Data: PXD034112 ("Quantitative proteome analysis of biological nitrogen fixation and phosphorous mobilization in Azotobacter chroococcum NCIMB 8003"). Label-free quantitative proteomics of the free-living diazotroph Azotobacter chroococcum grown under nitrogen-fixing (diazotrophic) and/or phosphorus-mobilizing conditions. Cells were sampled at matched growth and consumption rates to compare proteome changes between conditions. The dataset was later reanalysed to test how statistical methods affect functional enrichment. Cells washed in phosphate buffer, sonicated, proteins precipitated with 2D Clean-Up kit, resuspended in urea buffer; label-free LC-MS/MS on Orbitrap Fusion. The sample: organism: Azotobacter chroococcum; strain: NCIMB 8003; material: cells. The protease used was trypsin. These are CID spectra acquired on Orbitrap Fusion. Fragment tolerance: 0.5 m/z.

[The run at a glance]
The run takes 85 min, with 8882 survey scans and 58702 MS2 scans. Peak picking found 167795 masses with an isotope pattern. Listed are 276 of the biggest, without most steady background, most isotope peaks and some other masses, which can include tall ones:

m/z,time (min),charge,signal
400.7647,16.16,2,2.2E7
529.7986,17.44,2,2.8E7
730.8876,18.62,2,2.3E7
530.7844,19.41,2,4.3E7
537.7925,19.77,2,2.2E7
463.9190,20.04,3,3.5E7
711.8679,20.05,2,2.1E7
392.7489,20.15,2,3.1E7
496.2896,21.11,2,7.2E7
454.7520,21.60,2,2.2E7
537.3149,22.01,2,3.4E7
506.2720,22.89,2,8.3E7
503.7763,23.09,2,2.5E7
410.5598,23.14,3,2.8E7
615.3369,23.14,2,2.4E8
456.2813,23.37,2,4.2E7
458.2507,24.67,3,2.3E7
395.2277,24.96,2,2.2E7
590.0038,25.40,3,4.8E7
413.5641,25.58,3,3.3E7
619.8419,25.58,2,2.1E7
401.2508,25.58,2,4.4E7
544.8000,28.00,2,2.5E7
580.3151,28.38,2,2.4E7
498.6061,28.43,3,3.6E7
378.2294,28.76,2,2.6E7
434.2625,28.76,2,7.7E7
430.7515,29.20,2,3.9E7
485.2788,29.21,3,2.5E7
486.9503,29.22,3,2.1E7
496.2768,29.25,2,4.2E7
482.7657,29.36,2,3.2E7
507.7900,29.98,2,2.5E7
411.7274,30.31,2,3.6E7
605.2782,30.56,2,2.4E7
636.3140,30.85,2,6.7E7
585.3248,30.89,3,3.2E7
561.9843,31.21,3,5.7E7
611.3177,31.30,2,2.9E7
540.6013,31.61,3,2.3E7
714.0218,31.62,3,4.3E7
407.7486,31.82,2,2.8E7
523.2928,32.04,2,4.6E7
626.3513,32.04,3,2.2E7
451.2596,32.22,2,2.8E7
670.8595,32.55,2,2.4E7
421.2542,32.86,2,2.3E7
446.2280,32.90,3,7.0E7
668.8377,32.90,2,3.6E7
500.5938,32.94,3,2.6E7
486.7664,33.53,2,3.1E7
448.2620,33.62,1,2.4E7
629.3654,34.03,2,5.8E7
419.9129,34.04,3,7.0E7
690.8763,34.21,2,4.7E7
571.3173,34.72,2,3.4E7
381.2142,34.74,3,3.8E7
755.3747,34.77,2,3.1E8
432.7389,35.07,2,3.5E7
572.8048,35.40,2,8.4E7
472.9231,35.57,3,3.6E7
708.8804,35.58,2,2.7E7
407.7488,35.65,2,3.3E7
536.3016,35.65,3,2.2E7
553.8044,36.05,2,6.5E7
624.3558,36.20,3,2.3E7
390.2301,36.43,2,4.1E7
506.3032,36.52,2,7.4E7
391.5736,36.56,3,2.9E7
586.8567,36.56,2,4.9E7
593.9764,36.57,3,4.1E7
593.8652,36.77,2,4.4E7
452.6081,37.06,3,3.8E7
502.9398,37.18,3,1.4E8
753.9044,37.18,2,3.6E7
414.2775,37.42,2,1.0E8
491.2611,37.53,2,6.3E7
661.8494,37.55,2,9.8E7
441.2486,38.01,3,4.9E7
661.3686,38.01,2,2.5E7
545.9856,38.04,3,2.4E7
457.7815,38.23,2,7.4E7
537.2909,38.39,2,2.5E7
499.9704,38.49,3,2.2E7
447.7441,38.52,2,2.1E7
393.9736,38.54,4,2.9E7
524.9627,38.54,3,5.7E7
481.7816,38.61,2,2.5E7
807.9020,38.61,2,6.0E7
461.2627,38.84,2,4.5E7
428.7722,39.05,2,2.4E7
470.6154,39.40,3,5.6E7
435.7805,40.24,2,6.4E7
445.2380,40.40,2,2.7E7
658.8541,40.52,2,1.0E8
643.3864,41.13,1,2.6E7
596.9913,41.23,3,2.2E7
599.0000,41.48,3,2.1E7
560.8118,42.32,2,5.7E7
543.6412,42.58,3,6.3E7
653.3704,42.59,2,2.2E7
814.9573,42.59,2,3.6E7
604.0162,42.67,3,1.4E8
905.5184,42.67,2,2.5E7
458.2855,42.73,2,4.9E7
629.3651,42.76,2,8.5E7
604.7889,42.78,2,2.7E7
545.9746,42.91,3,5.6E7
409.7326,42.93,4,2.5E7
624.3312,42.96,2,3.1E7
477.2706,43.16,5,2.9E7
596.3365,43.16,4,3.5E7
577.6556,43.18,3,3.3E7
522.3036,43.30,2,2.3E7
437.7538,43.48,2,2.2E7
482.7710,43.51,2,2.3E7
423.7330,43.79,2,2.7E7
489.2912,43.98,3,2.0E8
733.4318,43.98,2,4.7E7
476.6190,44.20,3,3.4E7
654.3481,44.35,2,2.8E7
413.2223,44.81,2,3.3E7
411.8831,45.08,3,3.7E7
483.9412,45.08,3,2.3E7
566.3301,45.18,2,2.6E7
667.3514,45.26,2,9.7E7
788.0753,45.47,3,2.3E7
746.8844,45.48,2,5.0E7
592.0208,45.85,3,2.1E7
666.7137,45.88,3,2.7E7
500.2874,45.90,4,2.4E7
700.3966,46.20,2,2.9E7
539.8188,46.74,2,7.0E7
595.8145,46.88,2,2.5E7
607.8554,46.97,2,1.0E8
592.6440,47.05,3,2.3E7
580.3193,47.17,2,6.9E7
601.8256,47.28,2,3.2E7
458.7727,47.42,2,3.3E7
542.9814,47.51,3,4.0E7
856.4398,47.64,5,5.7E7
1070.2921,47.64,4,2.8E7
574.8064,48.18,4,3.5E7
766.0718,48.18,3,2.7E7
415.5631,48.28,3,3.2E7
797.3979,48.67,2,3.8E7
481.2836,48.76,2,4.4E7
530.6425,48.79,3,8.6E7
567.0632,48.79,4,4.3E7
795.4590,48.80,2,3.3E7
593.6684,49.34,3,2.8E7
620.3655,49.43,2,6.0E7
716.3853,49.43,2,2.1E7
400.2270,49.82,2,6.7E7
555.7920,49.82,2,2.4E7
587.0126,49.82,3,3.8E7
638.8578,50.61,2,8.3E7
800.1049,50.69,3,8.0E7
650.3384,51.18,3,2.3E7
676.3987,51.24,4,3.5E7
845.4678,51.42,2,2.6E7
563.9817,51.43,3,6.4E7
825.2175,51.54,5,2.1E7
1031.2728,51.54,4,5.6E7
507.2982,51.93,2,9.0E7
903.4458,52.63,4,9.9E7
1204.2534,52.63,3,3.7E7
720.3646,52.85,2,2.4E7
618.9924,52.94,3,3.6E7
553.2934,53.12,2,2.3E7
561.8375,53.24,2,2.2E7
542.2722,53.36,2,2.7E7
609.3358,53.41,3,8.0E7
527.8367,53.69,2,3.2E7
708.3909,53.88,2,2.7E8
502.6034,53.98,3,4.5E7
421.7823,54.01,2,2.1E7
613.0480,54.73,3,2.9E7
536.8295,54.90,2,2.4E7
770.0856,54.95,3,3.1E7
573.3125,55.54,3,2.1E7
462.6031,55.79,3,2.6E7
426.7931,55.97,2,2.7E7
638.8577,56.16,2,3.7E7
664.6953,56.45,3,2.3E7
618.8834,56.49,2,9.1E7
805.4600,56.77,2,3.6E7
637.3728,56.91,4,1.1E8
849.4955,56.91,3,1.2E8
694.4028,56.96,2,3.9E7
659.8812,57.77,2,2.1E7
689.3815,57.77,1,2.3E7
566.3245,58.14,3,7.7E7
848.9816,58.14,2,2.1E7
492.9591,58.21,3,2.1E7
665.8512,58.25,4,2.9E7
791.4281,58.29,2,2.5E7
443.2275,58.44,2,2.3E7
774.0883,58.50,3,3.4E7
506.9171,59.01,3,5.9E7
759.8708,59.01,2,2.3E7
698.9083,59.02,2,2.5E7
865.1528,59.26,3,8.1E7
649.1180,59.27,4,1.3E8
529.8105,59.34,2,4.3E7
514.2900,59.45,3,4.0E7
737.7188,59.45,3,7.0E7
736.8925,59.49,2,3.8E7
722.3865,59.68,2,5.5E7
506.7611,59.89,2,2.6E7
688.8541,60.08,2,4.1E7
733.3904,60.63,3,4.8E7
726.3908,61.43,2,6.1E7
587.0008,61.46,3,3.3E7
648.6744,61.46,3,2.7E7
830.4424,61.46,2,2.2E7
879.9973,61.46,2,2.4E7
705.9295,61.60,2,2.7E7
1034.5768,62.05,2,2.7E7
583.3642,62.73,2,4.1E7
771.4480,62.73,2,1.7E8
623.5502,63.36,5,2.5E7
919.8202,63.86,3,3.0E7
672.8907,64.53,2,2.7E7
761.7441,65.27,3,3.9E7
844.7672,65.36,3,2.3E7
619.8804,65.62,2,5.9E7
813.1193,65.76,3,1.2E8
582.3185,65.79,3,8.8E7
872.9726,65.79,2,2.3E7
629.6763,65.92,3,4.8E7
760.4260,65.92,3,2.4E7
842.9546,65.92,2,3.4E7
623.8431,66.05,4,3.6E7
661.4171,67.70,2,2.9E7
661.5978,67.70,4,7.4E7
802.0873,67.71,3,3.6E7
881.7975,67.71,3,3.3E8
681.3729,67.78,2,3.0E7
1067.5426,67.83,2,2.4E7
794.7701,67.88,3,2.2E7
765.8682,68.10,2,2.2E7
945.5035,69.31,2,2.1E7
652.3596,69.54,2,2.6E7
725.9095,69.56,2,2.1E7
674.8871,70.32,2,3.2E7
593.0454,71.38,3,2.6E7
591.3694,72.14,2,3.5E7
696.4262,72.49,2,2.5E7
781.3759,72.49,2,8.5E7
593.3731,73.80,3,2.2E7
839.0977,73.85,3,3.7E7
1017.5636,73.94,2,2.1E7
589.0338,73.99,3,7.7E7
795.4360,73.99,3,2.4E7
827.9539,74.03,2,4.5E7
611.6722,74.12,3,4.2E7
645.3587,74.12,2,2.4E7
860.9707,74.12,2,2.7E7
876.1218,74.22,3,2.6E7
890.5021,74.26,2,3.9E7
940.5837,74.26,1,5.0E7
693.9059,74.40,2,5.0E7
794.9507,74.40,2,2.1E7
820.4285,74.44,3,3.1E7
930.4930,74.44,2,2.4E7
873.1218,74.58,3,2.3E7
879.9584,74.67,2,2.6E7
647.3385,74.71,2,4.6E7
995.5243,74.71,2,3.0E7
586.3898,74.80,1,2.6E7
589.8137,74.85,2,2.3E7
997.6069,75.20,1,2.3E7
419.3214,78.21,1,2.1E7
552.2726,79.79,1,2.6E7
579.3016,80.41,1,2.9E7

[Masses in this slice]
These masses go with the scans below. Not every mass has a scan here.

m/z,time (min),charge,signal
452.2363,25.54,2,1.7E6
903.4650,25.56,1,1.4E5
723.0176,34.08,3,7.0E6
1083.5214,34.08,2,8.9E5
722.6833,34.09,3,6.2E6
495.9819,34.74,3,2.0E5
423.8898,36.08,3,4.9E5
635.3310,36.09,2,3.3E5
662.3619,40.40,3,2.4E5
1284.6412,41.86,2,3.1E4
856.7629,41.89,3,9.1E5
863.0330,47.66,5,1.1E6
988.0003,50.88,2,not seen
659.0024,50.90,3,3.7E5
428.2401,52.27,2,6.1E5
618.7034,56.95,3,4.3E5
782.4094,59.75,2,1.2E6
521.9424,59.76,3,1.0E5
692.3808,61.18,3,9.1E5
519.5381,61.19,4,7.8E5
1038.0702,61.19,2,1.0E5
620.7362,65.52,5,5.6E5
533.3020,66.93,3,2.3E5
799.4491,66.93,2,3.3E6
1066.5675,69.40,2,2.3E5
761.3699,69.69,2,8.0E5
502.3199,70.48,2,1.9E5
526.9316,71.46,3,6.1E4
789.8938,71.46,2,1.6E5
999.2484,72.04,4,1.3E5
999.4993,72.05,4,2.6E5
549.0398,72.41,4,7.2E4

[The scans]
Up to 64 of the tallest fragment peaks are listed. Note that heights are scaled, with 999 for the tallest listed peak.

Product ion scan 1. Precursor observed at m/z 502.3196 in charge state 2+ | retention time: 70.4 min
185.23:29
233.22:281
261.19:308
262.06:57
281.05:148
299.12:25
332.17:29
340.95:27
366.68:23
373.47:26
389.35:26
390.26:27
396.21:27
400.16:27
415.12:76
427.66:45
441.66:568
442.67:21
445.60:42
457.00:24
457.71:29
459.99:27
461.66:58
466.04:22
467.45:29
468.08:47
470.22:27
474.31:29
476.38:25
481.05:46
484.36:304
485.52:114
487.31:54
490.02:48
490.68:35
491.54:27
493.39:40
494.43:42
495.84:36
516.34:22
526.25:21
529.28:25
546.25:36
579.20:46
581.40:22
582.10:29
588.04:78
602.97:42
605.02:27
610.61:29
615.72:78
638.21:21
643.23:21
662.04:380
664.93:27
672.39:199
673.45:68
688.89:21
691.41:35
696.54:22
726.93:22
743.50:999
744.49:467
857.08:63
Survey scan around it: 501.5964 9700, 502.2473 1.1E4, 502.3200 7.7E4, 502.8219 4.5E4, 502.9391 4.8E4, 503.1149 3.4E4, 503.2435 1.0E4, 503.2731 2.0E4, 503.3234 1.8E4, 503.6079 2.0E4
Peak annotations: y_6 = 672.39 | y_7 = 743.50 | b_2 = 261.19 | b_3 = 332.17 | b_4 = 389.35 | b_5-H2O = 484.36 | a_2 = 233.22 | b_5-H2O 13C = 485.52 | y_6 13C = 673.45
Rank 1: FLAGLELLK (confidence 65%)

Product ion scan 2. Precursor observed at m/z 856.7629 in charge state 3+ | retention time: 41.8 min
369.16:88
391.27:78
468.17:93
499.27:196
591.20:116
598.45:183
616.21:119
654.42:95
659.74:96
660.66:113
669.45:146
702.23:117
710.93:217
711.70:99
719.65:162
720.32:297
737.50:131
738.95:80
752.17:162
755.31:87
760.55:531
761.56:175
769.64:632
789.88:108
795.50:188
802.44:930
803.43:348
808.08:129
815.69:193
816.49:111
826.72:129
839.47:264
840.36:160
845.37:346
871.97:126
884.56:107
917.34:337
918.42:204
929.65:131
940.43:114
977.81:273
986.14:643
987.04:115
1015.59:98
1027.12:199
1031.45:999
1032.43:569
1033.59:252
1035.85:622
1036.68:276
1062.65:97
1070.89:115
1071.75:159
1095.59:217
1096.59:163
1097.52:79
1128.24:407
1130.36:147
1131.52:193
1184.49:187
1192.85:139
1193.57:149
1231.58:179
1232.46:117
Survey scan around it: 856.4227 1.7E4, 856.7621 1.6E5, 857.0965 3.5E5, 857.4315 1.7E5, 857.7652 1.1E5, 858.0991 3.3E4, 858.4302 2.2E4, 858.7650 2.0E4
Peak annotations: y_3 = 391.27 | y_5 = 591.20 | y_7 = 802.44 | y_8 = 917.34 | y_9 = 1031.45 | y_11 = 1231.58 | y_14 2+ = 737.50 | y_15 2+ = 815.69 | y_16 2+ = 871.97 | y_18 2+ = 986.14 | y_19 2+ = 1035.85 | y_21 2+ = 1128.24 | y_22 2+ = 1192.85 | b_5 = 499.27 | b_6 = 598.45 | b_10 = 1095.59 | b_13 2+ = 669.45 | b_15 2+ = 769.64 | b_16 2+ = 826.72 | b_14-H2O 2+ = 710.93 | b_15-H2O 2+ = 760.55 | y_7 13C = 803.43 | y_8 13C = 918.42 | y_9 13C = 1032.43 | b_10 13C = 1096.59 | y_11 13C = 1232.46
Rank 1: AIENAVNNLRGGQTVNDPNAEESR (confidence 99%)

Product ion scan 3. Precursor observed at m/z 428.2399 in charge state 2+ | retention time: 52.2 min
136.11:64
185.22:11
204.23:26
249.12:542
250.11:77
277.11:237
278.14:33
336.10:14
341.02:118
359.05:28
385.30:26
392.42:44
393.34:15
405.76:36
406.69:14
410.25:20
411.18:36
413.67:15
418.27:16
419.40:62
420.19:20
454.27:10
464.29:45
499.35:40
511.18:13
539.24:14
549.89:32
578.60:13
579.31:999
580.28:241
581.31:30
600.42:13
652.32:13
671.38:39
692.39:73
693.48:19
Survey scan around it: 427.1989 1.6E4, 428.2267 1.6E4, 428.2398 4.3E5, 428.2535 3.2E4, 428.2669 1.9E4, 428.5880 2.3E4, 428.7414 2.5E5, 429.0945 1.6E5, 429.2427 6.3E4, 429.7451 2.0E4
Peak annotations: y_2 = 204.23 | y_4 = 464.29 | y_5 = 579.31 | y_6 = 692.39 | b_2 = 277.11 | b_4 = 539.24 | b_5 = 652.32 | a_2 = 249.12 | precursor-H2O 2+ = 419.40 | y_5 13C = 580.28 | y_6 13C = 693.48
Rank 1: YIDFIGK (confidence 98%)

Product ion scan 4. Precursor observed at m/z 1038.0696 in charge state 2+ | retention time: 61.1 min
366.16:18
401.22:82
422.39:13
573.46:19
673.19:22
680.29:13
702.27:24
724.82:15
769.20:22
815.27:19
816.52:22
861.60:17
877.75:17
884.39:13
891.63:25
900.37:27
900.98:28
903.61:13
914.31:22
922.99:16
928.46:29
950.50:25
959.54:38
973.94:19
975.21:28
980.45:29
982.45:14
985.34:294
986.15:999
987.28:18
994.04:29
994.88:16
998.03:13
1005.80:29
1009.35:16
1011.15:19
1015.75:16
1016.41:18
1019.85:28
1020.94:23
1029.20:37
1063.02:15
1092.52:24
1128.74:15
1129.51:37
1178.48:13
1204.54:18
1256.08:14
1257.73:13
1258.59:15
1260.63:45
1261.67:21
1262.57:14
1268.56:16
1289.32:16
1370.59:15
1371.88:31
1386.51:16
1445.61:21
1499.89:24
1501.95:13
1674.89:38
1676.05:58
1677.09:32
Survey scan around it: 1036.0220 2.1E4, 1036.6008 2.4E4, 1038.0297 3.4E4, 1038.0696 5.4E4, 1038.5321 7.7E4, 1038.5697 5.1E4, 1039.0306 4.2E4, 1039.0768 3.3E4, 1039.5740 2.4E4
Peak annotations: y_3 = 401.22 | y_6 = 702.27 | y_8 = 928.46 | y_13 = 1499.89 | y_16 2+ = 900.37 | b_11 = 1260.63 | b_15 = 1674.89 | y_16-H2O 2+ = 891.63 | b_10-H2O = 1129.51 | precursor-H2O 2+ = 1029.20 | b_11 13C = 1261.67
Rank 1: FKKGDELETVILSVDPER (confidence 90%)

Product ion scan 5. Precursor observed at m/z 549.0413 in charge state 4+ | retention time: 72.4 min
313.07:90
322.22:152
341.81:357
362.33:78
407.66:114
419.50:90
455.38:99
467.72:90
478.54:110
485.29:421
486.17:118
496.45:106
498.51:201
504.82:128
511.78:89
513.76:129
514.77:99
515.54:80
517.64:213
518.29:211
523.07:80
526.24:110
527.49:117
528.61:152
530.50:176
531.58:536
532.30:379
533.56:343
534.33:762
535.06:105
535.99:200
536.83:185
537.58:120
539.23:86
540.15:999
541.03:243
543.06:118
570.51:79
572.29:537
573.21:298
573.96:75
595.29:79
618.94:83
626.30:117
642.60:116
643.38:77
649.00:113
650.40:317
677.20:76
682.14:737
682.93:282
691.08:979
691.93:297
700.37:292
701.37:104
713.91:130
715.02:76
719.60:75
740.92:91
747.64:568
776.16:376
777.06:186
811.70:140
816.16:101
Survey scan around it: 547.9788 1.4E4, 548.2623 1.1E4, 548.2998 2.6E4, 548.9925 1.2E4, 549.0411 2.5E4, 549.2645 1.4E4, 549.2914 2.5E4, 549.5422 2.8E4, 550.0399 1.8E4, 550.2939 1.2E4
Peak annotations: y_2 = 322.22 | y_3 = 485.29 | y_4 = 572.29 | y_6 = 700.37 | y_15 3+ = 595.29 | b_5 = 526.24 | b_6 2+ = 341.81 | b_12 2+ = 691.08 | b_13 2+ = 747.64 | b_14 2+ = 776.16 | b_15 2+ = 811.70 | b_16 3+ = 570.51 | y_3 13C = 486.17 | y_6 13C = 701.37
Rank 1: APELDRHDVLSFLGASYFR (confidence 99%)

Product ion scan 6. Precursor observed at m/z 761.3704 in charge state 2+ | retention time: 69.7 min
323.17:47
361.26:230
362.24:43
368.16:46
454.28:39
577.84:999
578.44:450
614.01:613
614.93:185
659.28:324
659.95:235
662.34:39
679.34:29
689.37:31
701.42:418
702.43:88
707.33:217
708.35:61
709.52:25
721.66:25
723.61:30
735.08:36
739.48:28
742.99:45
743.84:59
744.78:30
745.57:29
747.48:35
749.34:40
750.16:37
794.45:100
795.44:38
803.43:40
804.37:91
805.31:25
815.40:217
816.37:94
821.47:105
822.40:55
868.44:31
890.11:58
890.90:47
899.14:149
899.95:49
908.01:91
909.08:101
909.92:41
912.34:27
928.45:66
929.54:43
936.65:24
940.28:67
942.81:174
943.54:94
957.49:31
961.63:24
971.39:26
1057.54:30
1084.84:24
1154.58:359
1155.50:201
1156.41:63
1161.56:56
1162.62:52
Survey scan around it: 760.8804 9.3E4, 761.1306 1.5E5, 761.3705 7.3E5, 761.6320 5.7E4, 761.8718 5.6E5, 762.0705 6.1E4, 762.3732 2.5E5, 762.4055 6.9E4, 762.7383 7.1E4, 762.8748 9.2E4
Peak annotations: y_2 = 361.26 | y_5 = 701.42 | y_6 = 815.40 | y_7 = 928.45 | y_8 = 1057.54 | y_9 = 1154.58 | y_9 2+ = 577.84 | y_10 2+ = 659.28 | b_3 = 368.16 | b_6 = 707.33 | b_7 = 821.47 | b_10 = 1161.56 | b_6-H2O = 689.37 | b_7-H2O = 803.43 | b_7-NH3 = 804.37 | a_6 = 679.34 | y_2 13C = 362.24 | y_5 13C = 702.43 | b_6 13C = 708.35 | b_7-NH3 13C = 805.31 | y_6 13C = 816.37 | b_7 13C = 822.40 | y_7 13C = 929.54 | y_9 13C = 1155.50
Rank 1: GFYPELNPQDWR (confidence 99%)

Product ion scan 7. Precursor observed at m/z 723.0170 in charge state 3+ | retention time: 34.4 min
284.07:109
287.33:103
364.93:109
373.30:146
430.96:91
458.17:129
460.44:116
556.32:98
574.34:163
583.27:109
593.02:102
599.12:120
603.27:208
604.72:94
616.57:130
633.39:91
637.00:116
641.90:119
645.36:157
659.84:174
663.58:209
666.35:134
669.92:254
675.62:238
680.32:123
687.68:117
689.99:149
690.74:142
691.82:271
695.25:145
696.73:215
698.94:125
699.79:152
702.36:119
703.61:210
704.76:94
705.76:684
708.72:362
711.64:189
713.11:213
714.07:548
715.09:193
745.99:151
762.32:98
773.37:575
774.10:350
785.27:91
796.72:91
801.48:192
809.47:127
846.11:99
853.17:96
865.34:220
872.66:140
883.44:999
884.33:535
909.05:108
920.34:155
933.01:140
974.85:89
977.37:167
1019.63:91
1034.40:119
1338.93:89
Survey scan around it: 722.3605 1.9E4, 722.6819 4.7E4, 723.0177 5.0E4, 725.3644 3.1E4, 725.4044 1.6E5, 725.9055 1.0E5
Peak annotations: y_9 = 920.34 | y_10 = 1019.63 | y_12 2+ = 637.00 | y_13 2+ = 680.32 | y_15 2+ = 773.37 | y_17 2+ = 883.44 | y_18 2+ = 933.01 | y_20 2+ = 1034.40 | y_20 3+ = 689.99 | b_5 = 458.17 | b_11 2+ = 574.34 | b_15 2+ = 774.10 | b_16 2+ = 809.47 | b_3-H2O = 284.07 | b_6-H2O or y_6-NH3 = 603.27
Rank 1: VDSVGYGESRPVADNATESGR with an M+1 precursor (confidence 99%)

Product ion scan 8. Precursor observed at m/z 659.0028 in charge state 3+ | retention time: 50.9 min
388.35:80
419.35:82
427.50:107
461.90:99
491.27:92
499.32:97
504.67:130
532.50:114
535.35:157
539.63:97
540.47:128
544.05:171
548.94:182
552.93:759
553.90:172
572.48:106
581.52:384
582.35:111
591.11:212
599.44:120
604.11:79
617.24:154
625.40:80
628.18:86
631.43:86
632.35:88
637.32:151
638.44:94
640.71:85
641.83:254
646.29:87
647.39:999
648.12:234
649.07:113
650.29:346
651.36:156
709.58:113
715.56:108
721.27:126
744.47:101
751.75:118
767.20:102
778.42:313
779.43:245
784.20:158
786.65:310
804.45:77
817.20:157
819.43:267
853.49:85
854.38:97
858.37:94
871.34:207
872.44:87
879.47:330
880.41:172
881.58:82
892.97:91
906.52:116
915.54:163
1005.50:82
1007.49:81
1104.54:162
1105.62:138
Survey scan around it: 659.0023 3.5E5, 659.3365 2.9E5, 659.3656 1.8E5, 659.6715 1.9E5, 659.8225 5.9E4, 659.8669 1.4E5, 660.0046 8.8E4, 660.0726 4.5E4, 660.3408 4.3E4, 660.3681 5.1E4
Peak annotations: y_3 = 388.35 | y_4 = 535.35 | y_6 = 778.42 | y_7 = 879.47 | y_9 = 1007.49 | y_10 = 1104.54 | y_10 2+ = 552.93 | y_11 2+ = 581.52 | b_9 = 871.34 | b_12 2+ = 548.94 | b_13 2+ = 599.44 | y_5 or b_15 2+ = 721.27 | b_9 13C = 872.44 | y_7 13C = 880.41 | y_10 13C = 1105.62
Rank 1: QDGKAENAGPGATGWFLQK (confidence 99%)

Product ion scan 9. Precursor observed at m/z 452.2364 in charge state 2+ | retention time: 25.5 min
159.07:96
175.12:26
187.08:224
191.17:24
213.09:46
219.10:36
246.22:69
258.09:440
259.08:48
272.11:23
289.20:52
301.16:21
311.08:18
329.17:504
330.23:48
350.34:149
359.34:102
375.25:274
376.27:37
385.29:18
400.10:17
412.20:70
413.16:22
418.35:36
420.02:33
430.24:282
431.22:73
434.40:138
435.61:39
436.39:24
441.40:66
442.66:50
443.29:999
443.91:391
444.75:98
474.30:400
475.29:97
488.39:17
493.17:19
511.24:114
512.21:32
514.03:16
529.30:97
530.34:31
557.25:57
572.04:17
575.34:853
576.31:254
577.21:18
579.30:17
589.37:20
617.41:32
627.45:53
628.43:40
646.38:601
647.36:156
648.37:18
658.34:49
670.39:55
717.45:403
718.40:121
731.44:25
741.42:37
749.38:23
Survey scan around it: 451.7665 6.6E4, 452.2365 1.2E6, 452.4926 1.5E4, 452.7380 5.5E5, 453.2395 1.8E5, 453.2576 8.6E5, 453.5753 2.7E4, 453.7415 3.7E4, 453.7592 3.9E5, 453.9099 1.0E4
Peak annotations: y_1 = 175.12 | y_2 = 246.22 | y_3 = 375.25 | y_4 = 474.30 | y_5 = 575.34 | y_6 = 646.38 | y_7 = 717.45 | y_7 2+ = 359.34 | b_2 = 187.08 | b_3 = 258.09 | b_4 = 329.17 | b_5 = 430.24 | b_6 = 529.30 | b_7 = 658.34 | y_5-H2O = 557.25 | y_7-H2O 2+ = 350.34 | b_5-H2O = 412.20 | b_6-H2O = 511.24 | a_2 = 159.07 | a_4 = 301.16 | precursor-H2O 2+ = 443.29 | y_3 13C = 376.27 | b_5-H2O 13C = 413.16 | b_5 13C = 431.22 | y_4 13C = 475.29 | b_6-H2O 13C = 512.21 | b_6 13C = 530.34 | y_5 13C = 576.31 | y_6 13C = 647.36 | y_7 13C = 718.40
Rank 1: DAAATVEAR (confidence 99%)

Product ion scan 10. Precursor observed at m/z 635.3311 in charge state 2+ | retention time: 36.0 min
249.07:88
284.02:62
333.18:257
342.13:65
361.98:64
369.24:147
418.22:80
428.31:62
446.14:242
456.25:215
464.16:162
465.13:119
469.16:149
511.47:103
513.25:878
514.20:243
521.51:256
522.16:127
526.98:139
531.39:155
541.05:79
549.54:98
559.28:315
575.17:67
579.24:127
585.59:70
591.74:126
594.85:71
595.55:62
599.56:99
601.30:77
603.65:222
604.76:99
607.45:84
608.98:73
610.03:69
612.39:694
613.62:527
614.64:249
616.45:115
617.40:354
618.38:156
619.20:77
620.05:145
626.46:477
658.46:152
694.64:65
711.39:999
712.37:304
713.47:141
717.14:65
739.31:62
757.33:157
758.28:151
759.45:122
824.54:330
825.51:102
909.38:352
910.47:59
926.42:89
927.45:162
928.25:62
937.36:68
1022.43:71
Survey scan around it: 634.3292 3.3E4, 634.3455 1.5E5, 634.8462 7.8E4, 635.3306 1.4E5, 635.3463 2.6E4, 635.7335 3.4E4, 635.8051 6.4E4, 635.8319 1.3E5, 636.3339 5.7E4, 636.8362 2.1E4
Peak annotations: y_3 = 369.24 | y_4 = 456.25 | y_5 = 513.25 | y_6 = 612.39 | y_7 = 711.39 | y_8 = 824.54 | y_10 2+ = 526.98 | b_3 = 333.18 | b_4 = 446.14 | b_5 = 559.28 | b_6 = 658.46 | b_7 = 757.33 | b_4-H2O = 428.31 | b_7-H2O = 739.31 | a_4 = 418.22 | precursor-H2O 2+ = 626.46 | y_5 13C = 514.20 | y_7 13C = 712.37 | y_8 13C = 825.51
Rank 1: GC[Carbamidomethyl]DLIVVGSHGR (confidence 99%)

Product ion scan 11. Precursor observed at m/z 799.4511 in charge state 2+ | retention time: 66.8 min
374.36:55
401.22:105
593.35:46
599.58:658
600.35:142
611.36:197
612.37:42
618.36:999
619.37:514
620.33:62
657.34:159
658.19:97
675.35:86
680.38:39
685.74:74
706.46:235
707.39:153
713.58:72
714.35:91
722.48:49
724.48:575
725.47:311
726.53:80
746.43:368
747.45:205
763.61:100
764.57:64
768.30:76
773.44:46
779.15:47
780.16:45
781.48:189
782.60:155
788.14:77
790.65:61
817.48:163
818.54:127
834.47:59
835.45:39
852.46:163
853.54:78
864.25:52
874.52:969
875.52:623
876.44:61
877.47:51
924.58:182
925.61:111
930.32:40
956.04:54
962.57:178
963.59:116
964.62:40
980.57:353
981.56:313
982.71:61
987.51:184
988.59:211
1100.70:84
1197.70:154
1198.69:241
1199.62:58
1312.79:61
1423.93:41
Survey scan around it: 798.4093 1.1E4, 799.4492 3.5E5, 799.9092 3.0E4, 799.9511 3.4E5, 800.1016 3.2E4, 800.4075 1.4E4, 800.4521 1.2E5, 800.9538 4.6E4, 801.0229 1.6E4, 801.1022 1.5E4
Peak annotations: y_3 = 374.36 | y_5 = 618.36 | y_6 = 746.43 | y_7 = 817.48 | y_8 = 874.52 | y_9 = 987.51 | y_10 = 1100.70 | y_11 = 1197.70 | y_11 2+ = 599.58 | y_12 = 1312.79 | y_12 2+ = 657.34 | y_13 2+ = 713.58 | b_4 = 401.22 | b_6 = 611.36 | b_7 = 724.48 | b_8 = 781.48 | b_9 = 852.46 | b_10 = 980.57 | b_14 = 1423.93 | b_6-H2O = 593.35 | b_7-H2O = 706.46 | b_9-H2O = 834.47 | b_10-H2O = 962.57 | precursor-H2O 2+ = 790.65 | b_6 13C = 612.37 | y_5 13C = 619.37 | b_7 13C = 725.47 | y_6 13C = 747.45 | b_9-H2O 13C = 835.45 | b_9 13C = 853.54 | y_8 13C = 875.52
Rank 1: ATIDPLLGAQPFQAR (confidence 99%)

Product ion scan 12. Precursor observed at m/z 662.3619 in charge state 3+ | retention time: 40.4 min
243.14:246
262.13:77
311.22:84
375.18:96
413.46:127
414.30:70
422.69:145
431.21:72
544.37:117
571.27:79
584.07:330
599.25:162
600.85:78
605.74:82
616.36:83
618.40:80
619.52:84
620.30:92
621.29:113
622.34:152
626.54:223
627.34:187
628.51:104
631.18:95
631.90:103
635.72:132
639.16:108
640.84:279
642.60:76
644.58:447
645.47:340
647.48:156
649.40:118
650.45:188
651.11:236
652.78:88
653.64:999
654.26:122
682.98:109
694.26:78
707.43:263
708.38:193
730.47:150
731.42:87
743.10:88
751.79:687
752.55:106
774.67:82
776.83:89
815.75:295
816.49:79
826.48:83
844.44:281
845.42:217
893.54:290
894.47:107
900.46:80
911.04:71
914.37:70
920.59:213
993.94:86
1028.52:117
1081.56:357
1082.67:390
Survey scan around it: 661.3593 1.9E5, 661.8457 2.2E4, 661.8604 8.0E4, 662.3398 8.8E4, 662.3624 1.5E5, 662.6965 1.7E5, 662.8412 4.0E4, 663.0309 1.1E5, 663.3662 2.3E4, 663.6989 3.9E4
Peak annotations: y_8 = 844.44 | y_8 2+ = 422.69 | y_14 2+ = 751.79 | y_15 2+ = 815.75 | b_8 = 826.48 | y_12 2+ or y_6 = 644.58 | b_10 or y_10 = 1028.52
Rank 1: NGLAQTLQMALEALD[Methyl]GVAR (confidence 30%); else NGLAQTLQMALEALDGVAR[Methyl] (confidence 5%)
These differ only in where the modification sits.

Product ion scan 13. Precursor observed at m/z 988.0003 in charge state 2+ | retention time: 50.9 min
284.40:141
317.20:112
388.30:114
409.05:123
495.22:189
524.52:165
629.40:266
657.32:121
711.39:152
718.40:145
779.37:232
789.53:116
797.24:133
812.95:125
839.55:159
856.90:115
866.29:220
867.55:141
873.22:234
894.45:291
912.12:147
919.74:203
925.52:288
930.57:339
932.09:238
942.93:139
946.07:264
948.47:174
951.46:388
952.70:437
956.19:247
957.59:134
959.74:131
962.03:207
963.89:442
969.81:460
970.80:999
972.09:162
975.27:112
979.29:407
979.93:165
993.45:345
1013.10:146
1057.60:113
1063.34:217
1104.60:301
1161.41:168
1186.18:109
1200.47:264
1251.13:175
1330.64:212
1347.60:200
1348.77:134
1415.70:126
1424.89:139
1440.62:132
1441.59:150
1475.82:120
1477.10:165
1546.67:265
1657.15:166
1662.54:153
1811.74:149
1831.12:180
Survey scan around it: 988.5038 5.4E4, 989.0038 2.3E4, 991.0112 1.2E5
Peak annotations: y_3 = 388.30 | y_10 = 1104.60 | y_11 = 1161.41 | y_14 = 1475.82 | y_15 = 1546.67 | b_6 = 629.40 | b_15 = 1440.62 | b_8-NH3 = 797.24 | b_10-NH3 = 951.46 | b_18-NH3 = 1811.74 | precursor-H2O 2+ = 979.29
Rank 1: QDGKAENAGPGATGWFLQK (confidence 90%)

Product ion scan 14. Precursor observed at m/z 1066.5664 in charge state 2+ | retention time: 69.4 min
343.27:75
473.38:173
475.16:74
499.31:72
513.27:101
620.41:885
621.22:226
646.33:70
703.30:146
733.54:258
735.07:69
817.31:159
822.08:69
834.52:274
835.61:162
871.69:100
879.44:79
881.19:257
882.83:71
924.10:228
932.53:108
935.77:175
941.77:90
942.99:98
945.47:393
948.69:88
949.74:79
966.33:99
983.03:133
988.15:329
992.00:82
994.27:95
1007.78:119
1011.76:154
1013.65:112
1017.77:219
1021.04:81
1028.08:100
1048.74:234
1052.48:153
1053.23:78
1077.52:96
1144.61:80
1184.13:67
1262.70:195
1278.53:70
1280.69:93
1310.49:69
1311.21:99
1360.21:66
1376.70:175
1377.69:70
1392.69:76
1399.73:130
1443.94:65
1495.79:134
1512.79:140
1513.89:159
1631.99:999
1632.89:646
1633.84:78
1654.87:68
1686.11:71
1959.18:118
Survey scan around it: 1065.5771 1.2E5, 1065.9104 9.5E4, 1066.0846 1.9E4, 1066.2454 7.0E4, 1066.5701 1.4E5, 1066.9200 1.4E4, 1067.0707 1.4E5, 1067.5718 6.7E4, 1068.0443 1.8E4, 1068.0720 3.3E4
Peak annotations: y_4 = 473.38 | y_5 = 620.41 | y_6 = 733.54 | y_7 = 834.52 | y_12 = 1376.70 | y_15 = 1631.99 | y_17 2+ = 924.10 | b_14 = 1399.73 | b_15 = 1512.79 | y_3-NH3 = 343.27 | b_13-H2O = 1280.69 | b_15-NH3 = 1495.79 | y_5 13C = 621.22 | y_7 13C = 835.61 | y_12 13C = 1377.69 | b_15 13C = 1513.89 | y_15 13C = 1632.89
Rank 1: AITSQPSADGQELTIFIQGR (confidence 90%)

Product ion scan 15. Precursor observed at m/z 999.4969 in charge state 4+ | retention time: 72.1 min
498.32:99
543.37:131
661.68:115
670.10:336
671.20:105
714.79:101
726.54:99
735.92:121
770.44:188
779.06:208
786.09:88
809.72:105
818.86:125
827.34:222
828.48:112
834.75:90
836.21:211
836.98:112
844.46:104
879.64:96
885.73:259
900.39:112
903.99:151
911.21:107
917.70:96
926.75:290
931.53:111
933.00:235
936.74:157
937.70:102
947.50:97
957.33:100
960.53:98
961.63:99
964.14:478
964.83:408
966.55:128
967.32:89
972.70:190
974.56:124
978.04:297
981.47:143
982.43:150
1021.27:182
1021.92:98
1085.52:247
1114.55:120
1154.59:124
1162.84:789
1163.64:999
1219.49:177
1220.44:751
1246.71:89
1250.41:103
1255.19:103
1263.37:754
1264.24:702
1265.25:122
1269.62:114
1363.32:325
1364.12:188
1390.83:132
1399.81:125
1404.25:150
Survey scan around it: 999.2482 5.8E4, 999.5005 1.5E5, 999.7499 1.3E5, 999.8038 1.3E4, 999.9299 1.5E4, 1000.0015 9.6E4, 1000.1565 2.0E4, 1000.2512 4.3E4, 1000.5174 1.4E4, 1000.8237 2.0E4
Peak annotations: y_19 2+ = 1021.27 | y_21 2+ = 1162.84 | y_22 2+ = 1220.44 | y_23 2+ = 1263.37 | b_8 = 844.46 | b_11 = 1085.52 | b_11 2+ = 543.37 | b_13 = 1269.62 | b_16 2+ = 779.06 | b_19 2+ = 978.04
Rank 1: AQEDKSNAGALIASLSN[Deamidated]PWGDTTSAEQSSTGYKAVWPR (confidence 35%); else AQEDKSNAGALIASLSNPWGDTTSAEQ[Deamidated]SSTGYKAVWPR (confidence 20%); else AQEDKSNAGALIASLSNPWGDTTSAEQSSTGYKAVWPR with an M+1 precursor (confidence 15%)

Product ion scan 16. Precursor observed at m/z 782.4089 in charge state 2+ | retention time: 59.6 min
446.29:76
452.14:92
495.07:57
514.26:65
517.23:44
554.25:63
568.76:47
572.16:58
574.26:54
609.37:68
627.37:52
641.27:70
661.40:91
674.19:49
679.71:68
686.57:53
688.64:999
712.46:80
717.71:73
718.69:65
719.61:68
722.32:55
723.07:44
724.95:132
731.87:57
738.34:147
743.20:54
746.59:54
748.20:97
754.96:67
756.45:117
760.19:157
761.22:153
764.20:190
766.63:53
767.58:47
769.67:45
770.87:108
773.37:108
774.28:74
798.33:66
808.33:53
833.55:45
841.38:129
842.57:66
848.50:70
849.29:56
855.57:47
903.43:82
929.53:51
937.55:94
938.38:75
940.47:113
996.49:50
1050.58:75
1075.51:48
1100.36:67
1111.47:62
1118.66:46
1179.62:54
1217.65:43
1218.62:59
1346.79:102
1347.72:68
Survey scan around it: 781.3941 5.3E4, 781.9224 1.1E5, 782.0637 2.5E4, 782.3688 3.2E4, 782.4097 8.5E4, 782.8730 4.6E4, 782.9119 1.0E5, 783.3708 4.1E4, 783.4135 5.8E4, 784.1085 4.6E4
Peak annotations: y_4 = 446.29 | y_5 = 574.26 | y_6 = 661.40 | y_8 = 937.55 | y_9 = 1050.58 | y_10 = 1179.62 | y_12 2+ = 688.64 | b_5 = 514.26 | b_6 = 627.37 | b_7 = 756.45 | b_8 = 903.43 | b_10 = 1118.66 | b_11 = 1217.65 | b_12 = 1346.79 | b_6-H2O = 609.37 | b_7-H2O = 738.34 | precursor-H2O 2+ = 773.37 | b_12 13C = 1347.72
Rank 1: STPVELEFSQVEKA (confidence 99%)

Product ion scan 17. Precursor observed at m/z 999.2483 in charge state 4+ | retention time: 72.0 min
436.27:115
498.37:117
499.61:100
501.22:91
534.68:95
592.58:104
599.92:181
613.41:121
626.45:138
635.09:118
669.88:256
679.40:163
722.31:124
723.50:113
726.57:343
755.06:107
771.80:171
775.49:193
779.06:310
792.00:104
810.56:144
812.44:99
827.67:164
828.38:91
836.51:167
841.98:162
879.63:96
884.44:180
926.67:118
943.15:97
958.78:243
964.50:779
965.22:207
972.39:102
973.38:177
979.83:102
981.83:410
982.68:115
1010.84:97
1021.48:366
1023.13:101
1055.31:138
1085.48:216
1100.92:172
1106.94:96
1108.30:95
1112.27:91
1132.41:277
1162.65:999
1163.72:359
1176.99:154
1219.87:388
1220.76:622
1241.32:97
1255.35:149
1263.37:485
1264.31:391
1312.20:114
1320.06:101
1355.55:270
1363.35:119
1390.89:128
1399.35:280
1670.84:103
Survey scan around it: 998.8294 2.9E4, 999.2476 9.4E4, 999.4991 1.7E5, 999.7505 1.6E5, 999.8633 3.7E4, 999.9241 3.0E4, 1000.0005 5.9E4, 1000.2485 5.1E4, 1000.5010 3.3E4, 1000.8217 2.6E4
Peak annotations: y_13 2+ = 755.06 | y_19 2+ = 1021.48 | y_21 2+ = 1162.65 | y_21 3+ = 775.49 | y_22 2+ = 1219.87 | y_23 2+ = 1263.37 | y_24 2+ = 1320.06 | b_10 = 972.39 | b_11 = 1085.48 | b_12 2+ = 599.92 | b_16 2+ = 779.06 | b_17 = 1670.84 | y_11 2+ or b_13-H2O 2+ = 626.45 | y_25 2+ or b_27-H2O 2+ = 1363.35
Rank 1: AQEDKSNAGALIASLSNPWGDTTSAEQSSTGYKAVWPR (confidence 90%)

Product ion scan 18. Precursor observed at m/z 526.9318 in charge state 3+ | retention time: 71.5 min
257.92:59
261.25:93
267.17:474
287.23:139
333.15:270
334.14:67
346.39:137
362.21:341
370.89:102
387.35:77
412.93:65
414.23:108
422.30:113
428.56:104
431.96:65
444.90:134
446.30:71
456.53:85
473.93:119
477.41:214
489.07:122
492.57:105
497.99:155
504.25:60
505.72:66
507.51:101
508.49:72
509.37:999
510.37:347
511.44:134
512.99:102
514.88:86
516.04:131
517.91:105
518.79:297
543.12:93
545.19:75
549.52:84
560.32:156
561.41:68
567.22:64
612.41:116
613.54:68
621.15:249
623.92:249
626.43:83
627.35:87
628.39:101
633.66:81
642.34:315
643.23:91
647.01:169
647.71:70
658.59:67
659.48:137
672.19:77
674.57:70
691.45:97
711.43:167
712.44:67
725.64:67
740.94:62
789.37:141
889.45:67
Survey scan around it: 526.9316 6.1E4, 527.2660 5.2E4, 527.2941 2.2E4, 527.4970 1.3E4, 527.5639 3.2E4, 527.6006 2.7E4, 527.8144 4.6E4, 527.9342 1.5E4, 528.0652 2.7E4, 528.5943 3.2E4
Peak annotations: y_3 = 333.15 | y_4 = 446.30 | y_5 = 560.32 | y_6 = 691.45 | y_6 2+ = 346.39 | y_8 2+ = 477.41 | y_11 2+ = 647.01 | b_3 = 287.23 | b_6 = 626.43 | b_7 = 789.37 | b_8 2+ = 444.90 | b_10 2+ = 567.22 | b_11 2+ = 623.92 | b_12 2+ = 659.48 | y_5 13C = 561.41
Rank 1: DGNPEIYVMNLASR (confidence 99%)

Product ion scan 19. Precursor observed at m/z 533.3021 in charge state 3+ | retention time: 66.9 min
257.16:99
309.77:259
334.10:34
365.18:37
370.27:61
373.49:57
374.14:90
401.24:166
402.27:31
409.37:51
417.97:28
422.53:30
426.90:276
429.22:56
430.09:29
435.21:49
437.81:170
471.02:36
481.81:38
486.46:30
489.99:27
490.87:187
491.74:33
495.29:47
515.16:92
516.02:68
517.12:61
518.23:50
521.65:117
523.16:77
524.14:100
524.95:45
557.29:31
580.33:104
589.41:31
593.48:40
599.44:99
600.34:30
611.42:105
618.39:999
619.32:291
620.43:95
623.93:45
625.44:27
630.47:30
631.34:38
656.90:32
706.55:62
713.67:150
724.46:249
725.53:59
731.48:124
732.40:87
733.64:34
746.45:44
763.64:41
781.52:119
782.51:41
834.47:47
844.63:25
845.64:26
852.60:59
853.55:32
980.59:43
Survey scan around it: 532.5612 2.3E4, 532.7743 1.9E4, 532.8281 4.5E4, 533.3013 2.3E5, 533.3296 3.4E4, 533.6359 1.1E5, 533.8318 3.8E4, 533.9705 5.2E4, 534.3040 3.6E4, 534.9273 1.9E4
The same neutral mass as scan 11, in a different charge state and at about the same time. Shared peaks include scan 11's b_8, b_9, b_10, y_5, y_6, y_11 2+, y_12 2+ and y_13 2+.
Peak annotations: y_5 = 618.39 | y_5 2+ = 309.77 | y_6 = 746.45 | y_7 2+ = 409.37 | y_8 2+ = 437.81 | y_11 2+ = 599.44 | y_12 2+ = 656.90 | y_13 2+ = 713.67 | b_4 = 401.24 | b_6 = 611.42 | b_7 = 724.46 | b_8 = 781.52 | b_9 = 852.60 | b_9 2+ = 426.90 | b_10 = 980.59 | b_10 2+ = 490.87 | b_9-H2O = 834.47 | y_3 or y_6 2+ = 374.14 | b_4 13C = 402.27 | y_5 13C = 619.32 | b_7 13C = 725.53 | b_8 13C = 782.51 | b_9 13C = 853.55
Rank 1: ATIDPLLGAQPFQAR (confidence 99%)

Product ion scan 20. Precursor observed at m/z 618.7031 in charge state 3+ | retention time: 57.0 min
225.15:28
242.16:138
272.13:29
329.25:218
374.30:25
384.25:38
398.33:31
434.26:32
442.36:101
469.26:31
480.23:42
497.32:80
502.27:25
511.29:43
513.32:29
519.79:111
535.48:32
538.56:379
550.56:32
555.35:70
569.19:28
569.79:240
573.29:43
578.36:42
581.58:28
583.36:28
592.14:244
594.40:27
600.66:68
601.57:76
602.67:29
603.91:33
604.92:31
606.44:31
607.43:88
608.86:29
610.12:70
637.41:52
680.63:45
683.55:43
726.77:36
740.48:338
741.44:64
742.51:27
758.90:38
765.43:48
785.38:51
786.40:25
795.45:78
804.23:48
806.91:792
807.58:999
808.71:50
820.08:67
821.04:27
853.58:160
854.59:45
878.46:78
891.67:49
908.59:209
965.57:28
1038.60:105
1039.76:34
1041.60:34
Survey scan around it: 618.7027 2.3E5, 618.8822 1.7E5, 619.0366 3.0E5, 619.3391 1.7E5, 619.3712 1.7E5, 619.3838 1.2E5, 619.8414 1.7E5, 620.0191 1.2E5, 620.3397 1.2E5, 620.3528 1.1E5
Peak annotations: none made
Rank 1: no reliable match

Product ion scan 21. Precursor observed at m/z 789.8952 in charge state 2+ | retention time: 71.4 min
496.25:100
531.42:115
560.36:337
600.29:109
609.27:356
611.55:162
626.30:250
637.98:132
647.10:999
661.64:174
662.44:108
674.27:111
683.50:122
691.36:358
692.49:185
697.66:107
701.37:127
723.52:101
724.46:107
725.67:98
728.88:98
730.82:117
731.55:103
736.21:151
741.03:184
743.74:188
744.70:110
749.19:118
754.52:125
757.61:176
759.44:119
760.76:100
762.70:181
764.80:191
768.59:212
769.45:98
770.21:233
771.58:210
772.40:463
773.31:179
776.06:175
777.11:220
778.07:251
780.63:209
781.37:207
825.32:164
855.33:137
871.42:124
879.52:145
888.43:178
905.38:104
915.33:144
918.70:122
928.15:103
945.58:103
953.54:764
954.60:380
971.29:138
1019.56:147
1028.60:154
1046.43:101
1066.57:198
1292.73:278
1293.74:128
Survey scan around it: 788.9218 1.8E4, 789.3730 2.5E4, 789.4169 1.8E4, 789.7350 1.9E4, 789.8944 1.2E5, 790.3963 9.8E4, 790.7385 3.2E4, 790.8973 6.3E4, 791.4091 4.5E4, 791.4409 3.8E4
Same neutral mass as scan 18, at another charge and at about the same time. Recurring here: scan 18's b_6, y_5, y_6 and y_11 2+.
Peak annotations: y_5 = 560.36 | y_6 = 691.36 | y_8 = 953.54 | y_9 = 1066.57 | y_11 = 1292.73 | y_11 2+ = 647.10 | b_6 = 626.30 | b_8 = 888.43 | b_9 = 1019.56 | b_5-NH3 = 496.25 | b_6-NH3 = 609.27 | b_8-NH3 = 871.42 | b_7-NH3 or y_7-H2O = 772.40 | y_6 13C = 692.49 | y_8 13C = 954.60 | y_11 13C = 1293.74
Rank 1: DGNPEIYVMNLASR (confidence 90%)

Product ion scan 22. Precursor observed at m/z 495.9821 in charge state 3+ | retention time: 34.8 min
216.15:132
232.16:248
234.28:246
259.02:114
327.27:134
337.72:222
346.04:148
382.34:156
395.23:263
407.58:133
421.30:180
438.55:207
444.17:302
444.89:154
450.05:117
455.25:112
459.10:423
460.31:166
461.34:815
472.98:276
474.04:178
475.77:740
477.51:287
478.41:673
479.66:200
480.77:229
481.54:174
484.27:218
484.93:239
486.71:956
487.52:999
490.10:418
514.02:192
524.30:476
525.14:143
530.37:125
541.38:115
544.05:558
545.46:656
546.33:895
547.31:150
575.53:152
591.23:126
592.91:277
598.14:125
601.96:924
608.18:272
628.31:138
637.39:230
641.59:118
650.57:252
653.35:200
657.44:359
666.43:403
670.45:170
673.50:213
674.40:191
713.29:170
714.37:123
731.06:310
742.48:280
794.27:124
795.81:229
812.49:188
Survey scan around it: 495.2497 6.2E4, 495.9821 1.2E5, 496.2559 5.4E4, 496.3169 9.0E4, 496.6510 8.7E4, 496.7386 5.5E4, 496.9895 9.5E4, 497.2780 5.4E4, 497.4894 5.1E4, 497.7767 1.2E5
Peak annotations: y_2 = 232.16 | y_3 = 346.04 | y_4 = 459.10 | y_5 = 546.33 | y_8 2+ = 444.17 | y_10 2+ = 544.05 | y_11 2+ = 608.18 | y_12 2+ = 657.44 | b_8 = 812.49 | precursor-H2O 3+ = 490.10 | y_5 13C = 547.31
Rank 1: ATVKVTLVKSLNGR (confidence 99%)

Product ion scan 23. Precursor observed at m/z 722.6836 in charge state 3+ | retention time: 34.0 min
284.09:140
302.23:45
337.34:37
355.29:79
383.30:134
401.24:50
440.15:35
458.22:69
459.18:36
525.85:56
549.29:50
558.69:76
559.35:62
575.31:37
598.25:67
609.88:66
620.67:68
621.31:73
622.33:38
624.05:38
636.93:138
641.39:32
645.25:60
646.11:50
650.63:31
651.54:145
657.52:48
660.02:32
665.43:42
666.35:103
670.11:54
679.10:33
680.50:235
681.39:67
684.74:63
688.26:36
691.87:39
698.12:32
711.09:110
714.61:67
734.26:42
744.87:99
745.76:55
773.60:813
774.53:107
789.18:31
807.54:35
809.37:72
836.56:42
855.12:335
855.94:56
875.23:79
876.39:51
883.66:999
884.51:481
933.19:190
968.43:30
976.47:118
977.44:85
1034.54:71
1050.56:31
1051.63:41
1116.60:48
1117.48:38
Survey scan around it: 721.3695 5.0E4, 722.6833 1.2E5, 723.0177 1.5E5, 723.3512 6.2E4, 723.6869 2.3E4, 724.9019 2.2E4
Peak annotations: y_5 = 549.29 | y_7 = 734.26 | y_11 = 1116.60 | y_12 2+ = 636.93 | y_13 2+ = 680.50 | y_14 2+ = 744.87 | y_15 2+ = 773.60 | y_16 2+ = 855.12 | y_17 2+ = 883.66 | y_18 2+ = 933.19 | y_19 2+ = 976.47 | y_19 3+ = 651.54 | b_4 = 401.24 | b_5 = 458.22 | b_6 = 621.31 | b_10 = 1050.56 | b_10 2+ = 525.85 | b_12 2+ = 624.05 | b_16 2+ = 809.37 | b_3-H2O = 284.09 | b_4-H2O = 383.30 | b_6 13C = 622.33 | y_11 13C = 1117.48
Rank 1: VDSVGYGESRPVADNATESGR (confidence 99%)

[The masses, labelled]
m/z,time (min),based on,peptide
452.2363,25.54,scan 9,DAAATVEAR
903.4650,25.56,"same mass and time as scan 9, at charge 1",DAAATVEAR
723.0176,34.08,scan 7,VDSVGYGESRPVADNATESGR with an M+1 precursor
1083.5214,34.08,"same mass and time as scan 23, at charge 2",VDSVGYGESRPVADNATESGR
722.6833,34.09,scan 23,VDSVGYGESRPVADNATESGR
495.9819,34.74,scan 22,ATVKVTLVKSLNGR
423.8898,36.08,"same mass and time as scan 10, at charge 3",GC[Carbamidomethyl]DLIVVGSHGR
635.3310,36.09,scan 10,GC[Carbamidomethyl]DLIVVGSHGR
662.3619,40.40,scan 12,NGLAQTLQMALEALD[Methyl]GVAR (only a guess)
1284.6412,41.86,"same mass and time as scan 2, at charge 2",AIENAVNNLRGGQTVNDPNAEESR
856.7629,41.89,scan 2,AIENAVNNLRGGQTVNDPNAEESR
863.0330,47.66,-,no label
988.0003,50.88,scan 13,QDGKAENAGPGATGWFLQK
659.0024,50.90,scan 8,QDGKAENAGPGATGWFLQK
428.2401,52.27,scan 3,YIDFIGK
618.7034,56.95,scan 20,no label
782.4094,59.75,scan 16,STPVELEFSQVEKA
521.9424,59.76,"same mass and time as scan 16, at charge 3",STPVELEFSQVEKA
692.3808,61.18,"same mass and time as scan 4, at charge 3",FKKGDELETVILSVDPER
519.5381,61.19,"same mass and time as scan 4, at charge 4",FKKGDELETVILSVDPER
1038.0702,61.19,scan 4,FKKGDELETVILSVDPER
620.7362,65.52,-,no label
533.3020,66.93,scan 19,ATIDPLLGAQPFQAR
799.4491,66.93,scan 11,ATIDPLLGAQPFQAR
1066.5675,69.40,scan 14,AITSQPSADGQELTIFIQGR
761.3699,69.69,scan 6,GFYPELNPQDWR
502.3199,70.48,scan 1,FLAGLELLK (uncertain)
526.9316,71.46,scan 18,DGNPEIYVMNLASR
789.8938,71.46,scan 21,DGNPEIYVMNLASR
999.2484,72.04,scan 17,AQEDKSNAGALIASLSNPWGDTTSAEQSSTGYKAVWPR
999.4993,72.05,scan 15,AQEDKSNAGALIASLSN[Deamidated]PWGDTTSAEQSSTGYKAVWPR (only a guess)
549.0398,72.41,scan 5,APELDRHDVLSFLGASYFR